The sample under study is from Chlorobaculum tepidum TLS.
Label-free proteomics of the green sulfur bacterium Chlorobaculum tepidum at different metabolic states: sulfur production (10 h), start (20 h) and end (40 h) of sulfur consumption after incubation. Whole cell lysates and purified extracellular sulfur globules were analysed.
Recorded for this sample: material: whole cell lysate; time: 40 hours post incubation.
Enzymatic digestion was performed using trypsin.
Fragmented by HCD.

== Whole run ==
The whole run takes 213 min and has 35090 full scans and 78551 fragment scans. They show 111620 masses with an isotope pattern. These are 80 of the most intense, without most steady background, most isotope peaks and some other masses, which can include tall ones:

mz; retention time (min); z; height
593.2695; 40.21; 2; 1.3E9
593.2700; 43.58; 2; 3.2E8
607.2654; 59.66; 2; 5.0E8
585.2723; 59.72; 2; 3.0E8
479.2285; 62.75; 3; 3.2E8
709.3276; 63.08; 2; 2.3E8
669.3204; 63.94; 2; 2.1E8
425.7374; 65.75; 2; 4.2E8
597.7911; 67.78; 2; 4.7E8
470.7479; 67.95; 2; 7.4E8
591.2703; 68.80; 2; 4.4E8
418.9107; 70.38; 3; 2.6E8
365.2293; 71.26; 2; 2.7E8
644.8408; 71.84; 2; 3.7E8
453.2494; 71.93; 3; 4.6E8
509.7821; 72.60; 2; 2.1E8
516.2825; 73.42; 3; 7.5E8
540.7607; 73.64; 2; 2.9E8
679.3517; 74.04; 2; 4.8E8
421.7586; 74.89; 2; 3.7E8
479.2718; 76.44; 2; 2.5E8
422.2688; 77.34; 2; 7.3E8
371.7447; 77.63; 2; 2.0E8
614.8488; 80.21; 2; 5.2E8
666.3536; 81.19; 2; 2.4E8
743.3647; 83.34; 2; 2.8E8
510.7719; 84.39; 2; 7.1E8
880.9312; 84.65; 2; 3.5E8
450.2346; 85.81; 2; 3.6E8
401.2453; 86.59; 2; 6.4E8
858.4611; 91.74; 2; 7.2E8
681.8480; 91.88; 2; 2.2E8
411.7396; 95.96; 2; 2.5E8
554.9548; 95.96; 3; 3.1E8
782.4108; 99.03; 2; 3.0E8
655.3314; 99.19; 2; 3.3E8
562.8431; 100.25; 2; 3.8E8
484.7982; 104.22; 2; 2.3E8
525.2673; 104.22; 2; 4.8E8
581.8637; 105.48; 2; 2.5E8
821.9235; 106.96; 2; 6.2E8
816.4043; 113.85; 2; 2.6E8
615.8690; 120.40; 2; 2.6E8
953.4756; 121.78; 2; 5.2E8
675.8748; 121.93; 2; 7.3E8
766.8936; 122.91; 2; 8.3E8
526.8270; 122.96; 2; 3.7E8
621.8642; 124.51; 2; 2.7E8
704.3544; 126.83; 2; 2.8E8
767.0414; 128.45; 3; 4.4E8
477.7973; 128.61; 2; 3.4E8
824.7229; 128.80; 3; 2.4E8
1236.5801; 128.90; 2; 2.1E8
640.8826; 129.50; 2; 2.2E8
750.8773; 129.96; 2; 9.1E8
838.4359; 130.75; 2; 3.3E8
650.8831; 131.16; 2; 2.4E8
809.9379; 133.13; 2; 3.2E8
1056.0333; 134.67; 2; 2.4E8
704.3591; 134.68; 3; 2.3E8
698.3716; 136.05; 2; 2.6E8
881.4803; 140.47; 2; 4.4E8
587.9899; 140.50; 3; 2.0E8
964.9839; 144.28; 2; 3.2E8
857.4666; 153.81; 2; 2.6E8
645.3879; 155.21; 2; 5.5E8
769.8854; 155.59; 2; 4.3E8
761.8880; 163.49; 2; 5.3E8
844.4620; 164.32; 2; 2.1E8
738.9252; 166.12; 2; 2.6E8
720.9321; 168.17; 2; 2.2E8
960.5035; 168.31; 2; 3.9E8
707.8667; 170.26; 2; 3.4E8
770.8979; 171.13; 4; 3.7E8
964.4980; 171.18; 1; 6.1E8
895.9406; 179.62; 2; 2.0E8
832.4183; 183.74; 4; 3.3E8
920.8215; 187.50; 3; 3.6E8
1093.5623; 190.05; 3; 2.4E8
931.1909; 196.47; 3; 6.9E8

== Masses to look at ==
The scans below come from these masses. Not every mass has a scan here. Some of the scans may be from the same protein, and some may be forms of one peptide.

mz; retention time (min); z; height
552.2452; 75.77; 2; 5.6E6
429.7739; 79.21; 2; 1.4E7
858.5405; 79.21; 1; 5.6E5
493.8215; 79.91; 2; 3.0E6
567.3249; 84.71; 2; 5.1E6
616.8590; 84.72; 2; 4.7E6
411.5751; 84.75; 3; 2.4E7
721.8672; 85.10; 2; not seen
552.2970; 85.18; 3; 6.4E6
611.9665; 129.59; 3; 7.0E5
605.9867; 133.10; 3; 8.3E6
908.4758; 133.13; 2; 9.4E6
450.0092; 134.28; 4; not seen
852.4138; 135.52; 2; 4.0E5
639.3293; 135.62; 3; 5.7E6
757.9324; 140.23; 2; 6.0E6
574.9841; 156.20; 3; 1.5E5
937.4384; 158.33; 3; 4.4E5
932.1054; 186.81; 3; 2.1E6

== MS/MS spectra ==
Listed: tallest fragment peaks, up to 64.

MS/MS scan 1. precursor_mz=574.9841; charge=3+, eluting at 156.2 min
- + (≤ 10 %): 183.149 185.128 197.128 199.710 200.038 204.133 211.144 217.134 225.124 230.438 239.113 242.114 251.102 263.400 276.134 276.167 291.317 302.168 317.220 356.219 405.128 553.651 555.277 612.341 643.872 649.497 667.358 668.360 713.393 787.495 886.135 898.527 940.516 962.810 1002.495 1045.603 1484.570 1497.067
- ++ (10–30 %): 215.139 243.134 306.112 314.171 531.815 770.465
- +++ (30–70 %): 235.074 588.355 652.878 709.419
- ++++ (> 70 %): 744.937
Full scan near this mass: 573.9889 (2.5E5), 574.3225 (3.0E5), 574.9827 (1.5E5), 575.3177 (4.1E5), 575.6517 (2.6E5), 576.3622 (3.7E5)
Proposed sequence: SM(ox)AIELFQPFVIRR (90%)
Source protein: DNA-directed RNA polymerase subunit beta' (rpoC, Q8KG14)
Annotation: 185.13: int(AI), 215.14: int(IE-CO), 225.12: int(IE-H2O), 235.07: b2, 242.11: b3-CH4SO, 243.13: int(IE), 276.13: int(FQ), 306.11: b3, 314.17: int(AIE), 356.22: int(IEL), 531.82: y8++, 553.65: precursor-CH4SO+++, 588.36: y9++, 643.87: y10-H2O++, 652.88: y10++, 709.42: y11++, 744.94: y12++, 770.47: y6-NH3, 787.50: y6, 898.53: y7-NH3, 1045.60: y8-NH3

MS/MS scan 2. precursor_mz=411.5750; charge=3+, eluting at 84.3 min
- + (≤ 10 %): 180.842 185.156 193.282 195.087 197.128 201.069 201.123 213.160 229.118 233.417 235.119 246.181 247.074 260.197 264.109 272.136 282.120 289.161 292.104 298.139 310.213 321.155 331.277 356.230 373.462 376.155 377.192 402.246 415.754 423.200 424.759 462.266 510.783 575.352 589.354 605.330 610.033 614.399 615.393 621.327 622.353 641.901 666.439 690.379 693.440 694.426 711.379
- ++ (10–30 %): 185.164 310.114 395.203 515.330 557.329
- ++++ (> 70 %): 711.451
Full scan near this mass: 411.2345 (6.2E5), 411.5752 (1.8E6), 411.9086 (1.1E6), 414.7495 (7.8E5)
Proposed sequence: VIDGHPVLLNR (99%)
Source protein: DNA-directed RNA polymerase subunit beta' (rpoC, Q8KG14)
Annotation: 185.16: a2, 195.09: int(GH), 197.13: int(PV), 201.12: int(ID-CO), 213.16: b2, 229.12: int(ID), 235.12: int(HP), 272.14: y2-NH3, 289.16: y2, 310.11: int(DGH), 310.21: int(PVL), 356.23: y6++, 402.25: y3, 423.20: int(IDGH), 424.76: y7++, 510.78: y9++, 515.33: y4, 614.40: y5, 694.43: y6-NH3, 711.45: y6

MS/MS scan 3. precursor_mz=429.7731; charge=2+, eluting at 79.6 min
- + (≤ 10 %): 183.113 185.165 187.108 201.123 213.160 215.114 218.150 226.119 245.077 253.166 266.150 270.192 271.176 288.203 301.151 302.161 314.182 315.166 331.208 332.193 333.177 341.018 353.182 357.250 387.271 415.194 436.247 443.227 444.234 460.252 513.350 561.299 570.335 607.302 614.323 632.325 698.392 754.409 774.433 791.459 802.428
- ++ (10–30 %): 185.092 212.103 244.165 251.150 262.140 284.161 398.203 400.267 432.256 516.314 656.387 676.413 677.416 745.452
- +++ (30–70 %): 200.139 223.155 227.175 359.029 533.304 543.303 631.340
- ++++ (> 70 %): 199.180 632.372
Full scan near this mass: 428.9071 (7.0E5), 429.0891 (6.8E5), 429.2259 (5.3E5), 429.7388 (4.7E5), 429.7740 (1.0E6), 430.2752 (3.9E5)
Proposed sequence: LLVTTVGR (99%)
Source protein: DNA-directed RNA polymerase subunit beta' (rpoC, Q8KG14)
Annotation: 199.18: a2, 215.11: y2-NH3, 227.18: b2, 314.18: y3-NH3, 331.21: y3, 432.26: y4, 533.30: y5, 632.37: y6, 745.45: y7

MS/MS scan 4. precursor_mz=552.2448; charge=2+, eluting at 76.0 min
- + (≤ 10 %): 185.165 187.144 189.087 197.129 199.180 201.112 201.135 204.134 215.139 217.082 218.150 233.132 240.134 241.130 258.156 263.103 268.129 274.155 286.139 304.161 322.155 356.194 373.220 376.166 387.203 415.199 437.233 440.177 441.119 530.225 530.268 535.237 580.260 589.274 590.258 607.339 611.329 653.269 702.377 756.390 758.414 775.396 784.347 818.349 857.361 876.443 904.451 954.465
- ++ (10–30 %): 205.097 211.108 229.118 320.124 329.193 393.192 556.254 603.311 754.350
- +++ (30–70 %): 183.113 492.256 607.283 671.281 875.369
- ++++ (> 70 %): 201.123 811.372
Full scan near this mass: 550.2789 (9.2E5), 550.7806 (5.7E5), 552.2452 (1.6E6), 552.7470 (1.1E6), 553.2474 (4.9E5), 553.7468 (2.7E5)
Proposed sequence: EVGFDYAM(ox)R (99%)
Source protein: DNA-directed RNA polymerase subunit beta' (rpoC, Q8KG14)
Annotation: 201.12: a2, 205.10: int(GF), 211.11: b2-H2O, 229.12: b2, 258.16: y2-CH4SO, 263.10: int(FD), 268.13: b3-H2O, 286.14: b3, 320.12: int(GFD), 322.16: y2, 329.19: y3-CH4SO, 376.17: y3-NH3, 393.19: y3, 415.20: b4-H2O, 492.26: y4-CH4SO, 530.23: b5-H2O, 556.25: y4, 607.28: y5-CH4SO, 653.27: y5-H2O, 671.28: y5, 754.35: y6-CH4SO, 811.37: y7-CH4SO, 818.35: y6, 857.36: y7-H2O, 875.37: y7

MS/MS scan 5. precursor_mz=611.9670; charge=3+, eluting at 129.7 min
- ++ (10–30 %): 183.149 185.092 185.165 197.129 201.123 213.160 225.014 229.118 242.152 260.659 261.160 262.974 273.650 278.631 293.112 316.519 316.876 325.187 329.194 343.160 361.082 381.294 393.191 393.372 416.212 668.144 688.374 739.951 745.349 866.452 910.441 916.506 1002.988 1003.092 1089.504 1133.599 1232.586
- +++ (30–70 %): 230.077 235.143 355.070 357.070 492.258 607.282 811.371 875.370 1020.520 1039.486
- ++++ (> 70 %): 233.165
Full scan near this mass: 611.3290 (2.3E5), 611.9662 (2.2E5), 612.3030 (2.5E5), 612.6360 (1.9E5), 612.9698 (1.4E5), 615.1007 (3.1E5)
Proposed sequence: FLDNIKEVGFDYAM(ox)R (90%)
Source protein: DNA-directed RNA polymerase subunit beta' (rpoC, Q8KG14)
Annotation: 233.17: a2, 261.16: b2, 278.63: y4++, 329.19: y3-CH4SO, 393.19: y3, 492.26: y4-CH4SO, 607.28: y10-H2O++, 811.37: y7-CH4SO, 875.37: y7, 910.44: y8-CH4SO, 1039.49: y9-CH4SO

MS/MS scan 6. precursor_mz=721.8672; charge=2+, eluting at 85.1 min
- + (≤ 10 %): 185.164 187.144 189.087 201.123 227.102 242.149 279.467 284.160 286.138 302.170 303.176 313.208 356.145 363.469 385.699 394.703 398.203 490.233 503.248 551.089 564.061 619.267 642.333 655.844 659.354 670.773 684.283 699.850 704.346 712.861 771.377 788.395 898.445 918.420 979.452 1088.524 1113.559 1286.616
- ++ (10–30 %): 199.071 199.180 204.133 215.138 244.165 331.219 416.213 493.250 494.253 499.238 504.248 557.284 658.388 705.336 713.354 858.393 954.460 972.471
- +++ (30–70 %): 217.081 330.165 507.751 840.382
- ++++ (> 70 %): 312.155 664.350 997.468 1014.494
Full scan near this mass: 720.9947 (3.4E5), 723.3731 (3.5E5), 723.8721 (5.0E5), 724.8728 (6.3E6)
Proposed sequence: DTLVPEEQAERR (99%)
Source protein: DNA-directed RNA polymerase subunit beta' (rpoC, Q8KG14)
Annotation: 187.14: int(TL-CO), 189.09: a2, 199.07: b2-H2O, 215.14: int(TL), 217.08: b2, 227.10: int(PE), 302.17: a3, 312.16: b3-H2O, 313.21: y2-H2O, 330.17: b3, 331.22: y2, 356.15: int(PEE), 385.70: y6-H2O++, 394.70: y6++, 499.24: y8-NH3++, 507.75: y8++, 557.28: y9++, 642.33: y5-NH3, 659.35: y5, 664.35: y11++, 684.28: int(PEEQAE), 712.86: precursor-H2O++, 713.35: precursor-NH3++, 771.38: y6-NH3, 788.40: y6, 997.47: y8-NH3, 1014.49: y8, 1113.56: y9

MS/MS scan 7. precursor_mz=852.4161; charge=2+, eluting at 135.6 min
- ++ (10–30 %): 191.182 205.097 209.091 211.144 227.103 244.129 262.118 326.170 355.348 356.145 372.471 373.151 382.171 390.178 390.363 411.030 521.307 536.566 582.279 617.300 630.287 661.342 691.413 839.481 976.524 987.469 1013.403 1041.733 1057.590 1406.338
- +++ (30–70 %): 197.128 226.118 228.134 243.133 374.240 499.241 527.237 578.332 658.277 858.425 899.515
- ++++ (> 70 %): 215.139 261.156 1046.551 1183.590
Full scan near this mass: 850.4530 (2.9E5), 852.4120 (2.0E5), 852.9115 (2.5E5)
Proposed sequence: FNQHMPEEIGFINK (99%)
Source protein: DNA-directed RNA polymerase subunit beta' (rpoC, Q8KG14)
Annotation: 244.13: y2-NH3, 261.16: y2, 262.12: b2, 356.15: int(PEE), 373.15: b3-NH3, 374.24: y3, 390.18: b3, 499.24: a4, 521.31: y4, 527.24: b4, 578.33: y5, 658.28: b5, 691.41: y6, 1046.55: y9

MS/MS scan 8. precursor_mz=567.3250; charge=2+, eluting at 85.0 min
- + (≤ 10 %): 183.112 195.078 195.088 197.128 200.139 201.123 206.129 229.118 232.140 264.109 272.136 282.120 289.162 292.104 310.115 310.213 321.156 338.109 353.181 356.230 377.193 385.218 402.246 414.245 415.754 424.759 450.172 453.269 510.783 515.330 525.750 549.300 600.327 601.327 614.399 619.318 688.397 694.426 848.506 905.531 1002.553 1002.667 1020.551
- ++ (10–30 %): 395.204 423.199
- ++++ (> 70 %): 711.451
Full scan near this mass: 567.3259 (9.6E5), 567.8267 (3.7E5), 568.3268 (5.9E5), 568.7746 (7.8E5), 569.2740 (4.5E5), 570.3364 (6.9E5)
Compared with scan 2, the neutral mass is about 99.07 Da lighter. The peaks in common include scan 2's y2, y3, y4, y5, y6, y6++, y7++ and y9++.
Proposed sequence: IDGHPVLLNR (99%)
Source protein: DNA-directed RNA polymerase subunit beta' (rpoC, Q8KG14)
Annotation: 195.09: int(GH), 197.13: int(PV), 201.12: a2, 229.12: b2, 272.14: y2-NH3, 289.16: y2, 310.12: int(DGH), 310.21: int(PVL), 356.23: y6++, 385.22: y3-NH3, 395.20: a4, 402.25: y3, 414.25: b8-H2O++, 423.20: b4, 424.76: y7++, 453.27: y8++, 510.78: y9++, 515.33: y4, 614.40: y5, 619.32: b6, 694.43: y6-NH3, 711.45: y6, 848.51: y7, 905.53: y8, 1002.55: y9-H2O, 1020.55: y9

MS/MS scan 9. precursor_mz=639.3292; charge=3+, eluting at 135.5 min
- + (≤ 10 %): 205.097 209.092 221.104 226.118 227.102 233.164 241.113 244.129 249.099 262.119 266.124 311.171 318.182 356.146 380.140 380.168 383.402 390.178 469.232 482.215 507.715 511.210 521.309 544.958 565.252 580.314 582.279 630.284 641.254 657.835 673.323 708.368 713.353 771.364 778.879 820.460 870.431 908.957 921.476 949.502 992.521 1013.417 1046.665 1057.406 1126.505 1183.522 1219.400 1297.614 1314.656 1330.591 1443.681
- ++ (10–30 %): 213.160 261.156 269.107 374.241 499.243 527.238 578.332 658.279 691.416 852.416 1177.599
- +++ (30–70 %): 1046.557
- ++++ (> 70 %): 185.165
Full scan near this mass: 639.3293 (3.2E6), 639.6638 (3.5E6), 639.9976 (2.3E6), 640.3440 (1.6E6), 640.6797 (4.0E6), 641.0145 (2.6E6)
Against scan 7, this peptide measures about 212.15 Da heavier. Recurring here: that scan's y2, y3, y4, y5, y6 and y9. Shifted by that mass: that scan's b5 to 870.43 (b7 here).
Proposed sequence: VIFNQHMPEEIGFINK (99%)
Source protein: DNA-directed RNA polymerase subunit beta' (rpoC, Q8KG14)
Annotation: 185.17: a2, 205.10: int(GF), 209.09: int(PE-H2O), 213.16: b2, 227.10: int(PE), 241.11: int(HM-CO), 244.13: y2-NH3, 261.16: y2, 262.12: int(FN), 266.12: int(QH), 269.11: int(HM), 318.18: int(IGF), 356.15: int(PEE), 374.24: y3, 380.17: int(NQH), 390.18: int(FNQ), 469.23: int(PEEI), 511.21: int(NQHM), 521.31: y4, 527.24: int(FNQH), 578.33: y5, 657.84: y11++, 673.32: int(PEEIGF), 691.42: y6, 713.35: y12-NH3++, 778.88: y13++, 820.46: y7, 852.42: y14++, 870.43: b7, 908.96: y15++, 949.50: y8, 1046.56: y9, 1177.60: y10, 1314.66: y11

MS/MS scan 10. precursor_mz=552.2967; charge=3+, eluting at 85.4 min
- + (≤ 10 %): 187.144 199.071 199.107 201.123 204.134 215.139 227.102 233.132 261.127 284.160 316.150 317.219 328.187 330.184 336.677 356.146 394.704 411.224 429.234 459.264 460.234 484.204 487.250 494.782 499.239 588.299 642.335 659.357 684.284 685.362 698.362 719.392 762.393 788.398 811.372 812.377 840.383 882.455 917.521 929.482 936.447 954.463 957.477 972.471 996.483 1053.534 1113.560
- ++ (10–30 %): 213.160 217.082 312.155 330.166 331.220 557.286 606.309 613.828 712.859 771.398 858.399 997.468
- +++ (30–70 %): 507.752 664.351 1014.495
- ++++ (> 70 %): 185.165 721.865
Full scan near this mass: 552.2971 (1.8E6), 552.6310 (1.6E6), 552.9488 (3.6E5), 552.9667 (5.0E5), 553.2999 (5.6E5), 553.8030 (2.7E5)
Against scan 6, this peptide measures about 212.15 Da heavier. Shared peaks include scan 6's y5, y6, y6++, y8, y8++, y9, y9++ and y11++. Moved by the same mass: that scan's b2 to 429.23 (b4 here).
Proposed sequence: LVDTLVPEEQAERR (99%)
Source protein: DNA-directed RNA polymerase subunit beta' (rpoC, Q8KG14)
Annotation: 185.17: a2, 187.14: int(TL-CO), 199.07: int(DT-H2O), 199.11: int(PE-CO), 213.16: b2, 215.14: int(TL), 217.08: int(DT), 227.10: int(PE), 312.16: int(DTL-H2O), 316.15: int(VDT), 328.19: b3, 330.17: int(DTL), 330.18: y5++, 331.22: y2, 356.15: int(PEE), 394.70: y6++, 411.22: b4-H2O, 429.23: b4, 484.20: int(PEEQ), 499.24: y8-NH3++, 507.75: y8++, 557.29: y9++, 613.83: y10++, 642.34: y5-NH3, 659.36: y5, 664.35: y11++, 684.28: int(PEEQAE), 712.86: y12-H2O++, 721.87: y12++, 762.39: y13-H2O++, 771.40: y13++, 788.40: y6, 996.48: y8-H2O, 997.47: y8-NH3, 1014.50: y8, 1113.56: y9

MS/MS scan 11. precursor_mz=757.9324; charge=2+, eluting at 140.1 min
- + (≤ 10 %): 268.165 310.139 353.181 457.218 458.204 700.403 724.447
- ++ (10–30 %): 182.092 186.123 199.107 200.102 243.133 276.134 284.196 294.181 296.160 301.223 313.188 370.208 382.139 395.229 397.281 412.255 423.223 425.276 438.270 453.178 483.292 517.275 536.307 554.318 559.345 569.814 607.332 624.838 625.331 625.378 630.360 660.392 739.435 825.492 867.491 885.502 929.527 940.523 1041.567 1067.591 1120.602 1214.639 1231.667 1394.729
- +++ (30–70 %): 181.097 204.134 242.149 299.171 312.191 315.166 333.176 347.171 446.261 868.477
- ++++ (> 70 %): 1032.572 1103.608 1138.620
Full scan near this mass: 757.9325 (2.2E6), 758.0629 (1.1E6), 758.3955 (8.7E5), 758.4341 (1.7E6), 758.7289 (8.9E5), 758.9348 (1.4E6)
Proposed sequence: LGIQAFQPTLIEGK (99%)
Source protein: DNA-directed RNA polymerase subunit beta' (rpoC, Q8KG14)
Annotation: 181.10: int(PT-H2O), 186.12: y2-H2O, 199.11: int(PT), 200.10: int(QA), 204.13: y2, 242.15: int(IQ), 243.13: int(IE), 276.13: int(FQ), 284.20: b3, 294.18: int(PTL-H2O), 299.17: int(GIQ), 312.19: int(PTL), 313.19: int(IQA), 315.17: y3-H2O, 333.18: y3, 347.17: int(QAF), 370.21: int(GIQA), 395.23: b4-NH3, 412.26: b4, 425.28: int(PTLI), 446.26: y4, 483.29: b5, 554.32: int(PTLIE), 559.35: y5, 607.33: y11-H2O++, 630.36: b6, 660.39: y6, 739.44: y7-H2O, 867.49: y8-H2O, 868.48: y8-NH3, 885.50: y8, 1032.57: y9, 1103.61: y10, 1214.64: y11-NH3, 1231.67: y11

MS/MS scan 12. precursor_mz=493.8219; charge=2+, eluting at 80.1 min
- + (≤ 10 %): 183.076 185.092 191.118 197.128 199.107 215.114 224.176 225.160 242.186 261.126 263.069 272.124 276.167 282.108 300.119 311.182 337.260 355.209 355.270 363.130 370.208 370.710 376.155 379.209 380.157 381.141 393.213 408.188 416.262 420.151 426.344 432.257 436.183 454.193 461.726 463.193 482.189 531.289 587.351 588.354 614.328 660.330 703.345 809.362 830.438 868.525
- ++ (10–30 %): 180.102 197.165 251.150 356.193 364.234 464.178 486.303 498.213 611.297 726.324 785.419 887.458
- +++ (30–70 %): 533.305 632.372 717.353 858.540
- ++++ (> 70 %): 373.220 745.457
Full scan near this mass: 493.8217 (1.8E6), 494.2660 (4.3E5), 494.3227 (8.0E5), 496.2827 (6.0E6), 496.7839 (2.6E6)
Against scan 3, the neutral mass is about 128.10 Da heavier. Recurring here: scan 3's y4, y5, y6 and y7. Moved by the same mass: scan 3's b2 to 355.27 (b3 here).
Proposed sequence: KLLVTTVGR (99%)
Source protein: DNA-directed RNA polymerase subunit beta' (rpoC, Q8KG14)
Annotation: 215.11: y2-NH3, 224.18: b2-H2O, 225.16: b2-NH3, 242.19: b2, 337.26: b3-H2O, 355.27: b3, 432.26: y4, 533.31: y5, 632.37: y6, 745.46: y7, 858.54: y8

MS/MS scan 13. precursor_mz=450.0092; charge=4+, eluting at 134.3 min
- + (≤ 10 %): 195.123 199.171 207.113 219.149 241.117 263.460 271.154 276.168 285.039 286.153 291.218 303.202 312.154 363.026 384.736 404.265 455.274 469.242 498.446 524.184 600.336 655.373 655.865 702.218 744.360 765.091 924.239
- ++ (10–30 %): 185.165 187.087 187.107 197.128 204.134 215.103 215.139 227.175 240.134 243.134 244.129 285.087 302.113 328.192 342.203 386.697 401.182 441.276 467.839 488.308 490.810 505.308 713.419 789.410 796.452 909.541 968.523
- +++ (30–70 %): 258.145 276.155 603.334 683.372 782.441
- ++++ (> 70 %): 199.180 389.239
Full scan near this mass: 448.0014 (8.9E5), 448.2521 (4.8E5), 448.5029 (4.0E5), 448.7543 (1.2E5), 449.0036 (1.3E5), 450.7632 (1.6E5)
Proposed sequence: LIDKKDPVVWDVLEK (99%)
Source protein: DNA-directed RNA polymerase subunit beta' (rpoC, Q8KG14)
Annotation: 187.11: int(DV-CO), 195.12: y3++, 197.13: int(PV), 199.18: a2, 215.10: int(DV), 215.14: int(LE-CO), 227.18: b2, 243.13: int(LE), 244.13: int(DK), 258.15: y2-H2O, 276.16: y2, 286.15: int(VW), 302.11: int(WD), 312.15: int(DPV), 342.20: b3, 386.70: y6-NH3++, 389.24: y3, 401.18: int(VWD), 455.27: b8++, 488.31: y4, 603.33: y5, 713.42: b6, 789.41: y6, 909.54: b8

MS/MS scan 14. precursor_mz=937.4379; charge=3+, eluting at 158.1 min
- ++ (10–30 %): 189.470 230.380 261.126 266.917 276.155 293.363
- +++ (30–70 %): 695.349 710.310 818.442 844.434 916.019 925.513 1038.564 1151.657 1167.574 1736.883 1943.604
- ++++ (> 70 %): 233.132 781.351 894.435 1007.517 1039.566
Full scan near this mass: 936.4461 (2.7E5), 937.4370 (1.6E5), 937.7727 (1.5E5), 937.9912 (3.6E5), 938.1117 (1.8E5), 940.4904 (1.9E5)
Proposed sequence: FGDVGQGQLFYSM(ox)EEVIIAYNEER (60%)
Source protein: DNA-directed RNA polymerase subunit beta' (rpoC, Q8KG14), if the peptide is right
Annotation: 710.31: y5, 781.35: y6, 894.44: y7, 1007.52: y8

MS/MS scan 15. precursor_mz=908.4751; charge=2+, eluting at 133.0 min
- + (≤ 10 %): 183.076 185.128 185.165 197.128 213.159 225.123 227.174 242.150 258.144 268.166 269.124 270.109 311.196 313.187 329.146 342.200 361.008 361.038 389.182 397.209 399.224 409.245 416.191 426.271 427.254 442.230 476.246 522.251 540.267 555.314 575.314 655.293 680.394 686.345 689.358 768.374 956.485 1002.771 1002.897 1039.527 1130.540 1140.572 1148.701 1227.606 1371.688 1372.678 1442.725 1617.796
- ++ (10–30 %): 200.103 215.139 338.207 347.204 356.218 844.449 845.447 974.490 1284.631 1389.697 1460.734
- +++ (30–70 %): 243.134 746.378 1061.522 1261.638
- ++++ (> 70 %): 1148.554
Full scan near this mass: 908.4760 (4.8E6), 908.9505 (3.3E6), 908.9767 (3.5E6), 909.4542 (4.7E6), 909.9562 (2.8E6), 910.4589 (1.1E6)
Proposed sequence: ELIAQLSSEVGNVETAR (99%)
Source protein: DNA-directed RNA polymerase subunit beta' (rpoC, Q8KG14)
Annotation: 185.13: int(IA), 215.14: a2, 225.12: b2-H2O, 227.17: int(LI), 242.15: int(QL), 243.13: b2, 313.19: int(IAQ), 338.21: b3-H2O, 347.20: y3, 356.22: b3, 409.25: b4-H2O, 426.27: int(LIAQ), 427.25: b4, 476.25: y4, 555.31: b5, 575.31: y5, 686.35: y13-H2O++, 689.36: y6, 746.38: y7, 845.45: y8, 956.49: y9-H2O, 974.49: y9, 1061.52: y10, 1130.54: y11-H2O, 1148.55: y11, 1261.64: y12, 1371.69: y13-H2O, 1372.68: y13-NH3, 1389.70: y13, 1442.73: y14-H2O, 1460.73: y14
Looks chimeric with: QASFVGSTSALLDYTEK, 2+, precursor 908.95. Ions: 200.10: b2, 540.27: y4, 655.29: y5, 768.37: y6, 1039.53: y9, 1140.57: y10, 1227.61: y11, 1284.63: y12, 1617.80: y15

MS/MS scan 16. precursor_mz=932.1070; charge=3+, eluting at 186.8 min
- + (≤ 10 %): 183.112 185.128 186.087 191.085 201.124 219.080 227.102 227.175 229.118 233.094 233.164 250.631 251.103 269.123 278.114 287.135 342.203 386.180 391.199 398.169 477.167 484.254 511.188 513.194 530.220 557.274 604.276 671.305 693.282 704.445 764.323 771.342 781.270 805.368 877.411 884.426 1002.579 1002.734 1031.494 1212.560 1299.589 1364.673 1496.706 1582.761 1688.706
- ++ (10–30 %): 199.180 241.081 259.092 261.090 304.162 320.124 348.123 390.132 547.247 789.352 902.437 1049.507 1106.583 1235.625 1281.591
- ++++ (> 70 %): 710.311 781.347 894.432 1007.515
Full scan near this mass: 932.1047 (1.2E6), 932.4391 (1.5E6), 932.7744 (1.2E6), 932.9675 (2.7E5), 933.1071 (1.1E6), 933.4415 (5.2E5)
Proposed sequence: FGDVGQGQLFYSMEEVIIAYNEER (99%)
Source protein: DNA-directed RNA polymerase subunit beta' (rpoC, Q8KG14)
Annotation: 185.13: int(IA), 186.09: int(GQ), 191.09: int(SM-CO), 199.18: int(II-CO), 201.12: int(EV-CO), 219.08: int(SM), 227.18: int(II), 229.12: int(EV), 233.09: int(ME-CO), 241.08: int(EE-H2O), 251.10: int(YS), 259.09: int(EE), 261.09: int(ME), 278.11: int(YN), 287.14: y2-NH3, 304.16: y2, 320.12: b3, 342.20: int(EVI), 348.12: int(SME), 390.13: int(MEE), 398.17: int(FYS), 477.17: int(SMEE), 511.19: int(YSME), 530.22: y4-NH3, 547.25: y4, 604.28: b6, 693.28: y5-NH3, 710.31: y5, 764.32: y6-NH3, 771.34: b8-H2O, 781.35: y6, 789.35: b8, 877.41: y7-NH3, 884.43: b9-H2O, 894.43: y7, 902.44: b9, 1007.52: y8, 1031.49: b10-H2O, 1049.51: b10, 1106.58: y9, 1212.56: b11, 1235.63: y10, 1281.59: b12-H2O, 1299.59: b12, 1364.67: y11

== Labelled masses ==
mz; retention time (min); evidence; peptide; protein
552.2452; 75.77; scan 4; EVGFDYAM(ox)R; rpoC
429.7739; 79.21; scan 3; LLVTTVGR; rpoC
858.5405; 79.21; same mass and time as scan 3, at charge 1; LLVTTVGR; rpoC
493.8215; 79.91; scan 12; KLLVTTVGR; rpoC
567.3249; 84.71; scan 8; IDGHPVLLNR; rpoC
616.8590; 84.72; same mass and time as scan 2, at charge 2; VIDGHPVLLNR; rpoC
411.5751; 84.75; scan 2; VIDGHPVLLNR; rpoC
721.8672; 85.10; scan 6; DTLVPEEQAERR; rpoC
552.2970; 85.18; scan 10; LVDTLVPEEQAERR; rpoC
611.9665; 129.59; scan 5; FLDNIKEVGFDYAM(ox)R; rpoC
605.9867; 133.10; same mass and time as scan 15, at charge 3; ELIAQLSSEVGNVETAR; rpoC
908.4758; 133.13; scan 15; ELIAQLSSEVGNVETAR; rpoC
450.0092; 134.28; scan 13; LIDKKDPVVWDVLEK; rpoC
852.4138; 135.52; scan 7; FNQHMPEEIGFINK; rpoC
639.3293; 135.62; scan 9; VIFNQHMPEEIGFINK; rpoC
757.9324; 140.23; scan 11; LGIQAFQPTLIEGK; rpoC
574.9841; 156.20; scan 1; SM(ox)AIELFQPFVIRR; rpoC
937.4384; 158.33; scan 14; FGDVGQGQLFYSM(ox)EEVIIAYNEER (uncertain); rpoC, if the peptide is right
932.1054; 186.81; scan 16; FGDVGQGQLFYSMEEVIIAYNEER; rpoC

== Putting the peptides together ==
- Scans 1, 2, 3, 4, 5, 6, 7, 8, 9, 10, 11, 12, 13, 15 and 16: 15 peptides of DNA-directed RNA polymerase subunit beta' (rpoC, Q8KG14). These scans cover residues 410-423, 439-464, 471-484, 557-580, 604-617, 628-652 and 661-692 of its 1490 residues. Scan 14 may belong here too.